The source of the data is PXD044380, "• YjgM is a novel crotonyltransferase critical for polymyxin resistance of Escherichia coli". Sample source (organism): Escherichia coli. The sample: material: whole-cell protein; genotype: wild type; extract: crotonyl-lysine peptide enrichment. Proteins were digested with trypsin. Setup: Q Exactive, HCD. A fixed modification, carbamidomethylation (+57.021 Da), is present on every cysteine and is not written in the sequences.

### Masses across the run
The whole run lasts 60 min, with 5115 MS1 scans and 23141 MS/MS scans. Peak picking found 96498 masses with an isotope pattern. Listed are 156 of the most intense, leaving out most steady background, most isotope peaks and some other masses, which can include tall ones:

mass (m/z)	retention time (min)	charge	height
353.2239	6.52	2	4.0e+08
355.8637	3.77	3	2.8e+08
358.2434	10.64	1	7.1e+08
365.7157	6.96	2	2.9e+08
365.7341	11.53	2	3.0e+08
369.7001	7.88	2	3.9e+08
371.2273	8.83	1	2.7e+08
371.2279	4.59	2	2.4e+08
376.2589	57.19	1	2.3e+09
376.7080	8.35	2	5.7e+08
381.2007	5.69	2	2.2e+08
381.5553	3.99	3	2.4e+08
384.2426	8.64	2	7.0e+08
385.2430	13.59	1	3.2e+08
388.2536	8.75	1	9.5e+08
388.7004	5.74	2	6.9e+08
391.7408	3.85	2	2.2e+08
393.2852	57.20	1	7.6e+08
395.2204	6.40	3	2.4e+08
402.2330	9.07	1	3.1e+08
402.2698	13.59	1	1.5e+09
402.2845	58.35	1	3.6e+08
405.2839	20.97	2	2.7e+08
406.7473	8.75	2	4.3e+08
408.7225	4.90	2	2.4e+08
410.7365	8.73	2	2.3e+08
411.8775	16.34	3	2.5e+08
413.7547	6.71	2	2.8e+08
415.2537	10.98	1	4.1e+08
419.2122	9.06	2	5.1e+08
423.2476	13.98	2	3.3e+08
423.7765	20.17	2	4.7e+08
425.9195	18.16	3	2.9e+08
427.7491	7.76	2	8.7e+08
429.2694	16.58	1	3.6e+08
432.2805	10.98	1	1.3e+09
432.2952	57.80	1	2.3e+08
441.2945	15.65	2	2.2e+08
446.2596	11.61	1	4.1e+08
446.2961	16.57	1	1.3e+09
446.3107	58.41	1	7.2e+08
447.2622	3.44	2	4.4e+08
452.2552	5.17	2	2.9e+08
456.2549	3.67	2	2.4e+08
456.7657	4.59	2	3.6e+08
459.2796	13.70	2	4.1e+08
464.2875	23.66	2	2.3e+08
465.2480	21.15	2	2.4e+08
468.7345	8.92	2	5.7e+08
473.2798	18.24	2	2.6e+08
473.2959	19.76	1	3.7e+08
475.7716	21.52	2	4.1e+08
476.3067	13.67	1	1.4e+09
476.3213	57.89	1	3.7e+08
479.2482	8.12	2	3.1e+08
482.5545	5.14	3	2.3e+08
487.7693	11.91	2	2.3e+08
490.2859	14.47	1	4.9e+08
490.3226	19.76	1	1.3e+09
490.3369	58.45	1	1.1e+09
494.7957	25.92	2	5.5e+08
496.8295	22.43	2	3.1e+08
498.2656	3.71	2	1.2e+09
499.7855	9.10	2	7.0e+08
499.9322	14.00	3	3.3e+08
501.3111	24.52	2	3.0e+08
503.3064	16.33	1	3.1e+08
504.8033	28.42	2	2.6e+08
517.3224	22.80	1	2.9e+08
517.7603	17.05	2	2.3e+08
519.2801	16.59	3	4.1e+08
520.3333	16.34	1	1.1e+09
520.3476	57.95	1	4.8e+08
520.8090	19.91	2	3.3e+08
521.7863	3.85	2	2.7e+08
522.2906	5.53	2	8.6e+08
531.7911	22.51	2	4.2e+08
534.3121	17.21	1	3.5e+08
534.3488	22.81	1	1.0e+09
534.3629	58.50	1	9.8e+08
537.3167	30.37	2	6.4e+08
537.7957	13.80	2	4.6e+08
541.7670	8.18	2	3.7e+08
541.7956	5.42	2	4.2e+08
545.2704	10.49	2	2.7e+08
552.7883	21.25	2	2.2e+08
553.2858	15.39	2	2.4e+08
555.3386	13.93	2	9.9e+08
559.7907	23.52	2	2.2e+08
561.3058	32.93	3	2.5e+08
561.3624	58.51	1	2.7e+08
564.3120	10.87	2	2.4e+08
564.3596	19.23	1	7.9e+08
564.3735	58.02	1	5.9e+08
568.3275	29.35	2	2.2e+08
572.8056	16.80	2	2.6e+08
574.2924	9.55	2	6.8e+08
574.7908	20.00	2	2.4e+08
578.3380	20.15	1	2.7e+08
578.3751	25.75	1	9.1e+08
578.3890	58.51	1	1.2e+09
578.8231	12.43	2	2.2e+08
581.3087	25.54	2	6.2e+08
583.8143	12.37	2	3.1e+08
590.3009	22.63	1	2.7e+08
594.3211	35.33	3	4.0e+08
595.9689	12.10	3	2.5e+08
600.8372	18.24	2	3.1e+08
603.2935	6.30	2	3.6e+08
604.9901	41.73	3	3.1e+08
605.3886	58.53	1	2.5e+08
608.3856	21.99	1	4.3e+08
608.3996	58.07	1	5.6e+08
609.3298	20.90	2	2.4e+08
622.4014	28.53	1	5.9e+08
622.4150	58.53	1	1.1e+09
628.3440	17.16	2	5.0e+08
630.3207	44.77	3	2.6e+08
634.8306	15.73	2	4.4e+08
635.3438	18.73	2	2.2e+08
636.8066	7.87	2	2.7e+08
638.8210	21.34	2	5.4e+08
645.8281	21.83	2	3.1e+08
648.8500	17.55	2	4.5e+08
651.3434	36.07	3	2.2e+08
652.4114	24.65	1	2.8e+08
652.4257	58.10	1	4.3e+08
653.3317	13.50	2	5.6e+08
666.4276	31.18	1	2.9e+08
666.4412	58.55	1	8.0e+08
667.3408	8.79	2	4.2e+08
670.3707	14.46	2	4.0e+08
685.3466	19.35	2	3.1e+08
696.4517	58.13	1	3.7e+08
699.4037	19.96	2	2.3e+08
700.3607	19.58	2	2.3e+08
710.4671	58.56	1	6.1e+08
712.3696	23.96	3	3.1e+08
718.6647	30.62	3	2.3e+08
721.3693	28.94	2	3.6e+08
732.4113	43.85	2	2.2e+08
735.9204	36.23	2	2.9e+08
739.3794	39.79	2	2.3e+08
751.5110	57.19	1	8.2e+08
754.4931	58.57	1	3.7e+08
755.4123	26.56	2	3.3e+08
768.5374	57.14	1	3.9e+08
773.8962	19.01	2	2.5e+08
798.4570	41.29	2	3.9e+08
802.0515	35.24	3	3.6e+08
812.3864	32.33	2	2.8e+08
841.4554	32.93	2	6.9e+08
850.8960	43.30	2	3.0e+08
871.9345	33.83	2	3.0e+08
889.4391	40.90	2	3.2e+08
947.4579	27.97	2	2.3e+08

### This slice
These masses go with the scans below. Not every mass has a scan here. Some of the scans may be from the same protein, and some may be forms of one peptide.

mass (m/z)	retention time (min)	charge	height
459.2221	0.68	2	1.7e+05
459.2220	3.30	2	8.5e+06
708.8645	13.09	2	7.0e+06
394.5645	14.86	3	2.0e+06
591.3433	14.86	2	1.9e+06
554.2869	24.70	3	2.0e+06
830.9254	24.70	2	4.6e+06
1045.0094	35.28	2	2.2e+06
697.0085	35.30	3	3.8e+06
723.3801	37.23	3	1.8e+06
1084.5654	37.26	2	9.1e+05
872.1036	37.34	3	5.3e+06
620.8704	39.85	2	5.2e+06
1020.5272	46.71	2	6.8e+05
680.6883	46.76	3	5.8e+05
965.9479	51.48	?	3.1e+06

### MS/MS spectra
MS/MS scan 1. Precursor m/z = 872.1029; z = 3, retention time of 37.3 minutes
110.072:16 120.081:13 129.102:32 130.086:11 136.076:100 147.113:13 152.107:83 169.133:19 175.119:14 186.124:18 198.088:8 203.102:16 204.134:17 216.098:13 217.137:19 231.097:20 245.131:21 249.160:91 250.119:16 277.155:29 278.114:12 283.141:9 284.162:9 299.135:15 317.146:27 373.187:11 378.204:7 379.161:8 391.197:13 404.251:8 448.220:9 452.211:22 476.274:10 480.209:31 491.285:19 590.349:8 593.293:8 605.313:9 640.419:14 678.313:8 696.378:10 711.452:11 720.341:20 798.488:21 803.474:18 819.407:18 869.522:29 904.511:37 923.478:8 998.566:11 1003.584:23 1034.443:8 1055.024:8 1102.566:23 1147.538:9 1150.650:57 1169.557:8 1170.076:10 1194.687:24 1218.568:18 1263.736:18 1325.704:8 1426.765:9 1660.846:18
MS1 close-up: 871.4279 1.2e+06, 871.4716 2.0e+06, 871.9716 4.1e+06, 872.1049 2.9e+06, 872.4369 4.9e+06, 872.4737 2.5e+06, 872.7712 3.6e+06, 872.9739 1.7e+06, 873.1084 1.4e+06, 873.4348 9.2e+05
Suggested sequence: YLTEFDGKPFQSVSK(+68.03)VDESLEK
Match probability: 90%
Source protein: Chaperone protein HtpG (htpG, P0A6Z5)
Assignments: 120.081: imm(F) | 129.102: y1-H2O | 130.086: y1-NH3 | 136.076: imm(Y) | 147.113: y1 | 249.160: a2 | 277.155: b2 | 373.187: PFQ internal | 378.204: b3 | 448.220: FDGK internal | 476.274: y4 | 605.313: y5 | 720.341: y6 | 819.407: y7 | 923.478: y16²⁺ | 1102.566: y9 | 1169.557: y20²⁺ | 1170.076: b20²⁺ | 1660.846: y14

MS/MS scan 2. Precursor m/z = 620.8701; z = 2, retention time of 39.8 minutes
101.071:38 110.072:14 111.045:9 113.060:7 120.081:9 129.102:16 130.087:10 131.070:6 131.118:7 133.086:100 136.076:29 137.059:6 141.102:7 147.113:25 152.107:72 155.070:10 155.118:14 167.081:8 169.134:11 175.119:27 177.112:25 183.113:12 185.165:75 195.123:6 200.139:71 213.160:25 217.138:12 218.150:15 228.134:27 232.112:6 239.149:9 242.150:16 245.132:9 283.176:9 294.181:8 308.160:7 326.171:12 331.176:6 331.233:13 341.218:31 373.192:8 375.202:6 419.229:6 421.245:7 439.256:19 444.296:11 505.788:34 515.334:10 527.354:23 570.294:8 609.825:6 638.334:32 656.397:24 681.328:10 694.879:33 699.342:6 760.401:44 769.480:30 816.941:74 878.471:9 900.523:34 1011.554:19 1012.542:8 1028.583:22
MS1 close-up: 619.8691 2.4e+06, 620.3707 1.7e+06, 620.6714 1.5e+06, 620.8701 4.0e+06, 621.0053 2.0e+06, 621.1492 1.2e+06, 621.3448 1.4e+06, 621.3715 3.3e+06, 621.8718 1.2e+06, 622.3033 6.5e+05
Suggested sequence: VLQMLEK(+68.03)LAK
Match probability: 99%
Source protein: Chaperone protein HtpG (htpG, P0A6Z5)
Assignments: 101.071: imm(Q) | 129.102: y1-H2O | 130.087: y1-NH3 | 147.113: y1 | 185.165: a2 | 200.139: y2-H2O | 213.160: b2 | 218.150: y2 | 331.233: y3 | 341.218: b3 | 373.192: LQM internal | 421.245: LEK(+68.03)-H2O internal | 439.256: LEK(+68.03) internal | 505.788: y8-H2O²⁺ | 527.354: y4 | 570.294: MLEK(+68.03) internal | 656.397: y5 | 769.480: y6 | 900.523: y7 | 1011.554: y8-NH3 | 1028.583: y8

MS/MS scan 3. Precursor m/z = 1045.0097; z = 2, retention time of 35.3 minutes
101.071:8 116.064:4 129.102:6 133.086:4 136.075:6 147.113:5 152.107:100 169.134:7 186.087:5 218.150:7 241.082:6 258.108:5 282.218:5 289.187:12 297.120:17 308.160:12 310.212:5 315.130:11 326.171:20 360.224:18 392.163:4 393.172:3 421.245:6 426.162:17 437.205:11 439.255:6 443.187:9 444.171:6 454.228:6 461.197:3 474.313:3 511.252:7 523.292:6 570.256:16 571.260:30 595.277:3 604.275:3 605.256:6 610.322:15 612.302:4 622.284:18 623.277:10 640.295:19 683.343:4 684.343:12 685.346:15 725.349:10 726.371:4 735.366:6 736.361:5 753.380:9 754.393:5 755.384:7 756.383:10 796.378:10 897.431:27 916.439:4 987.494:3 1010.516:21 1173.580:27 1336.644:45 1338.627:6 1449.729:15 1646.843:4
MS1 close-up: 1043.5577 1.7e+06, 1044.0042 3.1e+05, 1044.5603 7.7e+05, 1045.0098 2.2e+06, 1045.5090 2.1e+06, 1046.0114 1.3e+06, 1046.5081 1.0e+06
Suggested sequence: EGQEK(+68.03)IYYITADSYAAAK
Match probability: 99%
Source protein: Chaperone protein HtpG (htpG, P0A6Z5)
Assignments: 101.071: imm(Q) | 129.102: y1-H2O | 136.075: imm(Y) | 147.113: y1 | 186.087: GQ internal | 218.150: y2 | 258.108: QE internal | 282.218: K(+68.03)I-CO internal | 289.187: y3 | 297.120: b3-H2O | 308.160: EK(+68.03)-H2O internal | 310.212: K(+68.03)I internal | 315.130: b3 | 326.171: EK(+68.03) internal | 360.224: y4 | 421.245: EK(+68.03)I-H2O internal | 426.162: b4-H2O | 439.255: EK(+68.03)I internal | 444.171: b4 | 454.228: QEK(+68.03) internal | 511.252: GQEK(+68.03) internal | 523.292: y5 | 610.322: y6 | 612.302: a5 | 622.284: b5-H2O | 640.295: b5 | 725.349: y7 | 735.366: b6-H2O | 753.380: b6 | 796.378: y8 | 897.431: y9 | 916.439: b7 | 1010.516: y10 | 1173.580: y11 | 1336.644: y12 | 1449.729: y13

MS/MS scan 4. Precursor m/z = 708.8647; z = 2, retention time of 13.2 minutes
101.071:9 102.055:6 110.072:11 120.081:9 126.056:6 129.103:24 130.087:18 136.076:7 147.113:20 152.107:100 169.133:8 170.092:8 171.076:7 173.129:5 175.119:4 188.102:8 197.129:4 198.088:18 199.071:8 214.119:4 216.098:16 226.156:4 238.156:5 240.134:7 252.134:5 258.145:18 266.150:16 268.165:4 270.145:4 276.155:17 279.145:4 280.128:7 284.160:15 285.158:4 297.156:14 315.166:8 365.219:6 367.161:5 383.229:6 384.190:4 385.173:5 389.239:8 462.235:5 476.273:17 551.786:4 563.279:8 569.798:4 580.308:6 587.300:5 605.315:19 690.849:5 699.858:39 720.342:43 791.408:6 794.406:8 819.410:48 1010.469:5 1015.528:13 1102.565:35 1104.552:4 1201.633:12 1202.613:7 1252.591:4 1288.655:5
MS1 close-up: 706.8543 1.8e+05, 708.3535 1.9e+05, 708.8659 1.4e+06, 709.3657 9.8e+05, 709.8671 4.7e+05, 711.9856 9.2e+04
Against scan 1, this peptide measures about 1197.57 Da lighter. Recurring here: scan 1's y1, y4, y5, y6, y7 and y9.
Suggested sequence: QSVSK(+68.03)VDESLEK
Match probability: 90%
Source protein: Chaperone protein HtpG (htpG, P0A6Z5)
Assignments: 101.071: a1 | 102.055: imm(E) | 129.103: y1-H2O | 130.087: y1-NH3 | 147.113: y1 | 188.102: a2 | 198.088: b2-H2O | 199.071: b2-NH3 | 216.098: b2 | 258.145: y2-H2O | 266.150: SK(+68.03)-H2O internal | 276.155: y2 | 284.160: SK(+68.03) internal | 297.156: b3-H2O | 315.166: b3 | 365.219: VSK(+68.03)-H2O internal | 383.229: VSK(+68.03) internal | 384.190: b4-H2O | 385.173: b4-NH3 | 389.239: y3 | 476.273: y4 | 551.786: y9²⁺ | 580.308: b5-H2O | 587.300: y5-H2O | 605.315: y5 | 699.858: prec-H2O²⁺ | 720.342: y6 | 794.406: b7-H2O | 819.410: y7 | 1010.469: b9-H2O | 1015.528: y8 | 1102.565: y9 | 1201.633: y10 | 1288.655: y11

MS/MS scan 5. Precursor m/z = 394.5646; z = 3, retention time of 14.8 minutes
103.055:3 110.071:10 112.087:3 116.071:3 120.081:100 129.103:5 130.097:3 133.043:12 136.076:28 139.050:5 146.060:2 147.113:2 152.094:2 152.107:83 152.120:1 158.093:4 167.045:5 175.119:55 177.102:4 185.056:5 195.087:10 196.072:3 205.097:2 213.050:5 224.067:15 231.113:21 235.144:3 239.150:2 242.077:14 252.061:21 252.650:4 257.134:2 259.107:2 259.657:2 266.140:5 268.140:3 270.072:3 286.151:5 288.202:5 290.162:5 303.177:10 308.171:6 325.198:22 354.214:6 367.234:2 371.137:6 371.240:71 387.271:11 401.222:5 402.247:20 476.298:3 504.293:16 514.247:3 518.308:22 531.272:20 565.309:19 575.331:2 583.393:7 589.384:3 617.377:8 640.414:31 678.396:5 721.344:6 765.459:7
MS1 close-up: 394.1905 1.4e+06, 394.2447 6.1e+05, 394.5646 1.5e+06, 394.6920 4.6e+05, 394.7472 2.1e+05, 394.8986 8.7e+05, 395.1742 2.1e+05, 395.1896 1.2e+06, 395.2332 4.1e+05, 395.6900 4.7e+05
Suggested sequence: HGLK(+68.03)LYVQR
Match probability: 99%
Source protein: Chaperone protein HtpG (htpG, P0A6Z5)
Assignments: 110.071: imm(H) | 112.087: imm(R-NH3) | 136.076: imm(Y) | 152.094: y2²⁺ | 158.093: y1-NH3 | 175.119: y1 | 195.087: b2 | 252.650: b4²⁺ | 286.151: y2-NH3 | 290.162: b3-H2O | 303.177: y2 | 308.171: b3 | 367.234: GLK(+68.03) internal | 402.247: y3 | 476.298: a4 | 504.293: b4 | 565.309: y4 | 589.384: a5 | 617.377: b5 | 678.396: y5

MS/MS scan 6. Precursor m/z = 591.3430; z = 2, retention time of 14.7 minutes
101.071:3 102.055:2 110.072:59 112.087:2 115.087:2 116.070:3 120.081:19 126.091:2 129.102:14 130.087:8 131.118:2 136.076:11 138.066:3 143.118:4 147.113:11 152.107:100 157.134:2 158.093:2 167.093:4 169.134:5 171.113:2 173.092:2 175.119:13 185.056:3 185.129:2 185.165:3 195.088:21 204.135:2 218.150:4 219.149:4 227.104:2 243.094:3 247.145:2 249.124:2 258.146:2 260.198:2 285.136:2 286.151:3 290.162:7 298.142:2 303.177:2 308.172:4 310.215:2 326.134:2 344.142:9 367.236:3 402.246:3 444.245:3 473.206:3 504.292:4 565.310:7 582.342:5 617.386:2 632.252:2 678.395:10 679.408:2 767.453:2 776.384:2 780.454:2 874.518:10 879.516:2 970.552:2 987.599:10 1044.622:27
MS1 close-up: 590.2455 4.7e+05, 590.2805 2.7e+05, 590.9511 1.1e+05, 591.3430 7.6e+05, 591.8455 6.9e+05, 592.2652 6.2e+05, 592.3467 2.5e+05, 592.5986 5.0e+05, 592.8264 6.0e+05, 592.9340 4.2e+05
The same neutral mass as scan 5, in a different charge state and at about the same time. The peaks in common include scan 5's b2, b3, b4, y1, y2, y3, y4 and y5.
Suggested sequence: HGLK(+68.03)LYVQR
Match probability: 99%
Source protein: Chaperone protein HtpG (htpG, P0A6Z5)
Assignments: 101.071: imm(Q) | 110.072: imm(H) | 112.087: imm(R-NH3) | 136.076: imm(Y) | 143.118: GL-CO internal | 158.093: y1-NH3 | 167.093: a2 | 171.113: GL internal | 175.119: y1 | 195.088: b2 | 286.151: y2-NH3 | 290.162: b3-H2O | 303.177: y2 | 308.172: b3 | 310.215: LK(+68.03) internal | 367.236: GLK(+68.03) internal | 402.246: y3 | 504.292: b4 | 565.310: y4 | 582.342: prec-H2O²⁺ | 678.395: y5 | 874.518: y6 | 879.516: b7 | 987.599: y7 | 1044.622: y8

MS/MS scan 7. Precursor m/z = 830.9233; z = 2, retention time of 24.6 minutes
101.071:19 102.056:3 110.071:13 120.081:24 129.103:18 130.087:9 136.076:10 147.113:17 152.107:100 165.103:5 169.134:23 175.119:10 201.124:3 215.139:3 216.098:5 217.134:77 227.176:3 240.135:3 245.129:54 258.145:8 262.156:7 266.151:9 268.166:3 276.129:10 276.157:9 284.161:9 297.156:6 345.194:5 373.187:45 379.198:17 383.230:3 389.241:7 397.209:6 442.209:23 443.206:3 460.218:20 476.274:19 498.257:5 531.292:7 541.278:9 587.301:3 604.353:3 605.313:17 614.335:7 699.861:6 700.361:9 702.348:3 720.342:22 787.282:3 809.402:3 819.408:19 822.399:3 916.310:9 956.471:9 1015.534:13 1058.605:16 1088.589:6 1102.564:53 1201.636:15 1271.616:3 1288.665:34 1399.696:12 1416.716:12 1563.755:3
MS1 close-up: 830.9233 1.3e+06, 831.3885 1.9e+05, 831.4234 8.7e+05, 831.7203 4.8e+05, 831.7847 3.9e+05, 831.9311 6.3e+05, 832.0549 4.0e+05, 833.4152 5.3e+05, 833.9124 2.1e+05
Against scan 4, the neutral mass is about 244.12 Da heavier. Shared peaks include that scan's y4, y5, y6, y7, y8, y9, y10 and y11. Moved by the same mass: scan 4's b2 to 460.218 (b4 here).
Suggested sequence: PFQSVSK(+68.03)VDESLEK
Match probability: 90%
Source protein: Chaperone protein HtpG (htpG, P0A6Z5)
Assignments: 101.071: imm(Q) | 102.056: imm(E) | 120.081: imm(F) | 129.103: y1-H2O | 130.087: y1-NH3 | 147.113: y1 | 201.124: SL internal | 216.098: QS internal | 217.134: a2 | 245.129: b2 | 258.145: y2-H2O | 266.151: SK(+68.03)-H2O internal | 276.157: y2 | 284.161: SK(+68.03) internal | 345.194: a3 | 373.187: b3 | 383.230: VSK(+68.03) internal | 389.241: y3 | 442.209: b4-H2O | 460.218: b4 | 476.274: y4 | 498.257: SK(+68.03)VD internal | 541.278: b5-H2O | 587.301: y5-H2O | 605.313: y5 | 699.861: y12-H2O²⁺ | 700.361: y12-NH3²⁺ | 720.342: y6 | 819.408: y7 | 1015.534: y8 | 1102.564: y9 | 1201.636: y10 | 1288.665: y11 | 1399.696: y12-NH3 | 1416.716: y12

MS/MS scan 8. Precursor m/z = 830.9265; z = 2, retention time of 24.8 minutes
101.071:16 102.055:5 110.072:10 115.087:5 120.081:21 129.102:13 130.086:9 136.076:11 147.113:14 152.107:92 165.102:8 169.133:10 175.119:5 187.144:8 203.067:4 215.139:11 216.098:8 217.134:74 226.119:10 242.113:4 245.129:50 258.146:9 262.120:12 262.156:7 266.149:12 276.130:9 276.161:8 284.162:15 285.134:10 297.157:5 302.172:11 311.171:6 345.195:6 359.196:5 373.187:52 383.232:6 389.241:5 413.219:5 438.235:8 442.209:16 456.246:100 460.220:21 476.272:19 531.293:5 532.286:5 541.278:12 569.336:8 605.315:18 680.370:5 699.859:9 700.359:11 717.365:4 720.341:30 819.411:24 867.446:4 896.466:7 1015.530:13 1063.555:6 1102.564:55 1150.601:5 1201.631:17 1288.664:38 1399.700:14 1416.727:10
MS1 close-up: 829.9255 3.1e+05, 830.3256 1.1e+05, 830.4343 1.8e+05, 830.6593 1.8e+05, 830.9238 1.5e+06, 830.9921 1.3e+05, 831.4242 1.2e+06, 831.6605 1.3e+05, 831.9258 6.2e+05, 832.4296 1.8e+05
Same precursor as scan 7 and at about the same time. Shared peaks include that scan's y5, y6, y7, y8, y9, y10, y11 and y12.
Suggested sequence: PFQSVSK(+68.03)VDESLEK
Match probability: 90%
Source protein: Chaperone protein HtpG (htpG, P0A6Z5)
Assignments: 101.071: imm(Q) | 102.055: imm(E) | 120.081: imm(F) | 129.102: y1-H2O | 130.086: y1-NH3 | 147.113: y1 | 216.098: QS internal | 217.134: a2 | 245.129: b2 | 258.146: y2-H2O | 266.149: SK(+68.03)-H2O internal | 284.162: SK(+68.03) internal | 345.195: a3 | 373.187: b3 | 383.232: VSK(+68.03) internal | 389.241: y3 | 442.209: b4-H2O | 460.220: b4 | 476.272: y4 | 541.278: b5-H2O | 605.315: y5 | 699.859: y12-H2O²⁺ | 700.359: y12-NH3²⁺ | 720.341: y6 | 819.411: y7 | 1015.530: y8 | 1102.564: y9 | 1201.631: y10 | 1288.664: y11 | 1399.700: y12-NH3 | 1416.727: y12

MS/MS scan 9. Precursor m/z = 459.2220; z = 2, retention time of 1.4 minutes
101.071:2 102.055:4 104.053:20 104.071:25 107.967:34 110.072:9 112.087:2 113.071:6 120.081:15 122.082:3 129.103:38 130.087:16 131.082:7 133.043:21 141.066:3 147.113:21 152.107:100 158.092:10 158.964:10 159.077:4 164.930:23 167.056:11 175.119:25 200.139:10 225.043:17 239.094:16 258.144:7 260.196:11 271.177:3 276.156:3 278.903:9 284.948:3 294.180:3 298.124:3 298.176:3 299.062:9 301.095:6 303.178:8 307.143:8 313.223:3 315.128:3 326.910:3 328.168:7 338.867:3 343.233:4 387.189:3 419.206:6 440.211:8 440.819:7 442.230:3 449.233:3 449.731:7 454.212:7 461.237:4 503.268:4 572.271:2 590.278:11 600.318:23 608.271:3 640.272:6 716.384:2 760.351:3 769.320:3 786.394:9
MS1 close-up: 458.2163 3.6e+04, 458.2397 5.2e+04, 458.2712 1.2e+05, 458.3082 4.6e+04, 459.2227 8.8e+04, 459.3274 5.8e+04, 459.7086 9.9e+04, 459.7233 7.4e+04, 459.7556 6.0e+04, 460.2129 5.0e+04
Suggested sequence: MK(+68.03)EGQEK
Match probability: 99%
Source protein: Chaperone protein HtpG (htpG, P0A6Z5)
Assignments: 101.071: imm(Q) | 102.055: imm(E) | 104.053: imm(M) | 129.103: y1-H2O | 130.087: y1-NH3 | 147.113: y1 | 258.144: y2-H2O | 276.156: y2 | 328.168: b2 | 387.189: y3-NH3 | 461.237: y4 | 572.271: y5-H2O | 590.278: y5 | 786.394: y6

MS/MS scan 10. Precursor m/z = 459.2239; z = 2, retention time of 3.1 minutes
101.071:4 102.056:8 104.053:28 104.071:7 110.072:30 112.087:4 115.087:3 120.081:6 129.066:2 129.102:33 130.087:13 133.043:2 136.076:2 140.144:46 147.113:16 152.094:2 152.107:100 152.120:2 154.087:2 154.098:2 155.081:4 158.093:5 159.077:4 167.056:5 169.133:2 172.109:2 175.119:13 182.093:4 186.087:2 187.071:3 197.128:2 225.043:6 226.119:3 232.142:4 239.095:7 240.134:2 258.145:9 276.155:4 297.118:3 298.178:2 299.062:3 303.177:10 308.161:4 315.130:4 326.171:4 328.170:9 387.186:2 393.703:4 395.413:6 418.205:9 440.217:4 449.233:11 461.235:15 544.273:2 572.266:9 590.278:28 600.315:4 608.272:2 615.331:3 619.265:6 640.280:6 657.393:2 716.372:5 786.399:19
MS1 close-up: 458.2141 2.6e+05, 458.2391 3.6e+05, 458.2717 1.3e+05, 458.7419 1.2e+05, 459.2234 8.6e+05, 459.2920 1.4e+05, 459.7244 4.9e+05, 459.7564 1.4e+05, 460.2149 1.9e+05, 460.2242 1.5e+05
Same precursor as scan 9, but 2 min later. Recurring here: that scan's b2, y1, y2, y4, y5 and y6.
Suggested sequence: MK(+68.03)EGQEK
Match probability: 99%
Source protein: Chaperone protein HtpG (htpG, P0A6Z5)
Assignments: 101.071: imm(Q) | 102.056: imm(E) | 104.053: imm(M) | 129.102: y1-H2O | 130.087: y1-NH3 | 147.113: y1 | 258.145: y2-H2O | 276.155: y2 | 297.118: EGQ-H2O internal | 315.130: EGQ internal | 328.170: b2 | 387.186: y3-NH3 | 393.703: y6²⁺ | 461.235: y4 | 572.266: y5-H2O | 590.278: y5 | 786.399: y6

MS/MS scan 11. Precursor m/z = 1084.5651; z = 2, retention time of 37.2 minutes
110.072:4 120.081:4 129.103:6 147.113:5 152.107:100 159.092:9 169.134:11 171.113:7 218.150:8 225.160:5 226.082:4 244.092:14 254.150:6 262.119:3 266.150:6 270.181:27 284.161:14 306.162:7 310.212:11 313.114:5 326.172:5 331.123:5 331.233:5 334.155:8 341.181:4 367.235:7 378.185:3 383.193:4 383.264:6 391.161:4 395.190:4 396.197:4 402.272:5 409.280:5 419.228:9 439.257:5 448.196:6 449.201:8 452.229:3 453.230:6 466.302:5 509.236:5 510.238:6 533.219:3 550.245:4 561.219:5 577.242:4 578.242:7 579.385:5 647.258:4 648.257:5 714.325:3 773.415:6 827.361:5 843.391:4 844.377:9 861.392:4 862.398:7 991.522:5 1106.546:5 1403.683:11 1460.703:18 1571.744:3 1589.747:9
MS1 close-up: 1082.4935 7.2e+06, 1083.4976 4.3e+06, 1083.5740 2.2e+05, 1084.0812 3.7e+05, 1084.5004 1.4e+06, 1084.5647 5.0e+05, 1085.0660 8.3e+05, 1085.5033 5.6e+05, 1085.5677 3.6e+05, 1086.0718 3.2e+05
Suggested sequence: GLVLK(+68.03)EGPAEDFANQEAIAK
Match probability: 90%
Source protein: Chaperone protein HtpG (htpG, P0A6Z5)
Assignments: 120.081: imm(F) | 129.103: y1-H2O | 147.113: y1 | 171.113: b2 | 218.150: y2 | 270.181: b3 | 331.233: y3 | 383.193: K(+68.03)EG internal | 383.264: b4 | 402.272: y4 | 409.280: VLK(+68.03) internal | 439.257: LK(+68.03)E internal | 579.385: b5 | 773.415: y7 | 991.522: y9 | 1106.546: y10 | 1403.683: y13 | 1460.703: y14 | 1571.744: y15-H2O | 1589.747: y15

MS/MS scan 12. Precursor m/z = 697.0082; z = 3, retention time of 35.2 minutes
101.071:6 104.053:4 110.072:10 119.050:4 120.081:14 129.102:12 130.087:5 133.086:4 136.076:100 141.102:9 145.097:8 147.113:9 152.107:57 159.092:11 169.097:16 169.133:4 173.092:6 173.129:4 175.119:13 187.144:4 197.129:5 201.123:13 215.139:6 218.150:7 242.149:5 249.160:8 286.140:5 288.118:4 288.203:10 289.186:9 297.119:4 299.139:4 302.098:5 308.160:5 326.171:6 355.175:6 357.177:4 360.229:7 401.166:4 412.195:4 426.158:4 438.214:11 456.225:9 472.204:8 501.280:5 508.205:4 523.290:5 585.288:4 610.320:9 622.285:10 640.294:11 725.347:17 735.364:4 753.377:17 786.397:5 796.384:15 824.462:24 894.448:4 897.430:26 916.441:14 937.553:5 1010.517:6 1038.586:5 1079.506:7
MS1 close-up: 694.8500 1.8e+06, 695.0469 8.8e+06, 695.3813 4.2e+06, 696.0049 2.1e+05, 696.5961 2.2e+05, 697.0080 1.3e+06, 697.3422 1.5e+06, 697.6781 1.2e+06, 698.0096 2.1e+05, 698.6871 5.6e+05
Same neutral mass as scan 3, at another charge and at about the same time. Recurring here: that scan's y3, y4, y5, y6, y7, y8, y9 and y10.
Suggested sequence: EGQEK(+68.03)IYYITADSYAAAK
Match probability: 99%
Source protein: Chaperone protein HtpG (htpG, P0A6Z5)
Assignments: 101.071: imm(Q) | 129.102: y1-H2O | 130.087: y1-NH3 | 136.076: imm(Y) | 145.097: y3²⁺ | 147.113: y1 | 173.092: TA internal | 187.144: IT-CO internal | 197.129: IT-H2O internal | 201.123: y2-NH3 | 215.139: IT internal | 218.150: y2 | 288.118: TAD internal | 289.186: y3 | 297.119: b3-H2O | 308.160: EK(+68.03)-H2O internal | 326.171: EK(+68.03) internal | 360.229: y4 | 426.158: b4-H2O | 523.290: y5 | 610.320: y6 | 622.285: b5-H2O | 640.294: b5 | 725.347: y7 | 735.364: b6-H2O | 753.377: b6 | 796.384: y8 | 897.430: y9 | 916.441: b7 | 1010.517: y10 | 1079.506: b8

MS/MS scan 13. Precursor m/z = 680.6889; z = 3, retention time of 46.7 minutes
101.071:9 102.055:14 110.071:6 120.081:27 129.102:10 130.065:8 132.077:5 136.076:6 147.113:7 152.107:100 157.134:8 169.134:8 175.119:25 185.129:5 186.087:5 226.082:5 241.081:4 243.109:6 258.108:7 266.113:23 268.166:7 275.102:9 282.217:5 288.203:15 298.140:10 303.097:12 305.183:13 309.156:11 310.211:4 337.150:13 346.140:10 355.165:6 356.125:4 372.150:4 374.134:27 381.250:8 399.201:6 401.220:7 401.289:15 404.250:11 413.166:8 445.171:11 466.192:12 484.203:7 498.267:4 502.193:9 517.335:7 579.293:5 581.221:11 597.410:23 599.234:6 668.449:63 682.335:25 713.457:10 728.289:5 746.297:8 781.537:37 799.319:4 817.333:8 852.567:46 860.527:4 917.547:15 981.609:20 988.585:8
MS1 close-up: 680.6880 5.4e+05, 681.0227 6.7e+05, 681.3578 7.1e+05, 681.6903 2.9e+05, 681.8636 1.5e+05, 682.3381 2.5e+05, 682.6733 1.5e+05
Suggested sequence: EGPAEDFANQEAIAK(+68.03)LLR
Match probability: 90%
Source protein: Chaperone protein HtpG (htpG, P0A6Z5)
Assignments: 101.071: imm(Q) | 102.055: a1 | 120.081: imm(F) | 157.134: AI-CO internal | 175.119: y1 | 185.129: AI internal | 186.087: AN internal | 243.109: NQ internal | 258.108: QE internal | 266.113: b3-H2O | 268.166: AK(+68.03) internal | 282.217: K(+68.03)L-CO internal | 288.203: y2 | 298.140: PAE internal | 310.211: K(+68.03)L internal | 337.150: b4-H2O | 355.165: b4 | 372.150: NQE internal | 381.250: IAK(+68.03) internal | 401.289: y3 | 413.166: PAED internal | 466.192: b5-H2O | 484.203: b5 | 581.221: b6-H2O | 597.410: y4 | 599.234: b6 | 668.449: y5 | 728.289: b7-H2O | 746.297: b7 | 781.537: y6 | 799.319: b8-H2O | 817.333: b8 | 852.567: y7 | 981.609: y8

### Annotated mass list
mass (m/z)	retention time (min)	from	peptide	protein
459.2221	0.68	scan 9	MK(+68.03)EGQEK	htpG
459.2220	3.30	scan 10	MK(+68.03)EGQEK	htpG
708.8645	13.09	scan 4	QSVSK(+68.03)VDESLEK	htpG
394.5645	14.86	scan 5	HGLK(+68.03)LYVQR	htpG
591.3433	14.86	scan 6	HGLK(+68.03)LYVQR	htpG
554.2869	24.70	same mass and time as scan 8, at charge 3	PFQSVSK(+68.03)VDESLEK	htpG
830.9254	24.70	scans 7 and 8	PFQSVSK(+68.03)VDESLEK	htpG
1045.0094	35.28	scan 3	EGQEK(+68.03)IYYITADSYAAAK	htpG
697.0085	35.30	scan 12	EGQEK(+68.03)IYYITADSYAAAK	htpG
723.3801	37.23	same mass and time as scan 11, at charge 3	GLVLK(+68.03)EGPAEDFANQEAIAK	htpG
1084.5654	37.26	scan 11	GLVLK(+68.03)EGPAEDFANQEAIAK	htpG
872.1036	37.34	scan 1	YLTEFDGKPFQSVSK(+68.03)VDESLEK	htpG
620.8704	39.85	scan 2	VLQMLEK(+68.03)LAK	htpG
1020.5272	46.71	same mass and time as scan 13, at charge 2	EGPAEDFANQEAIAK(+68.03)LLR	htpG
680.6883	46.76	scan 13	EGPAEDFANQEAIAK(+68.03)LLR	htpG
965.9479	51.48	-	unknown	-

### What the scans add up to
- Scans 1, 2, 3, 4, 5, 6, 7, 8, 9, 10, 11, 12 and 13: 9 peptides of Chaperone protein HtpG (htpG, P0A6Z5). These scans cover residues 295-303, 356-365, 379-401, 423-442 and 471-492 of its 624 residues.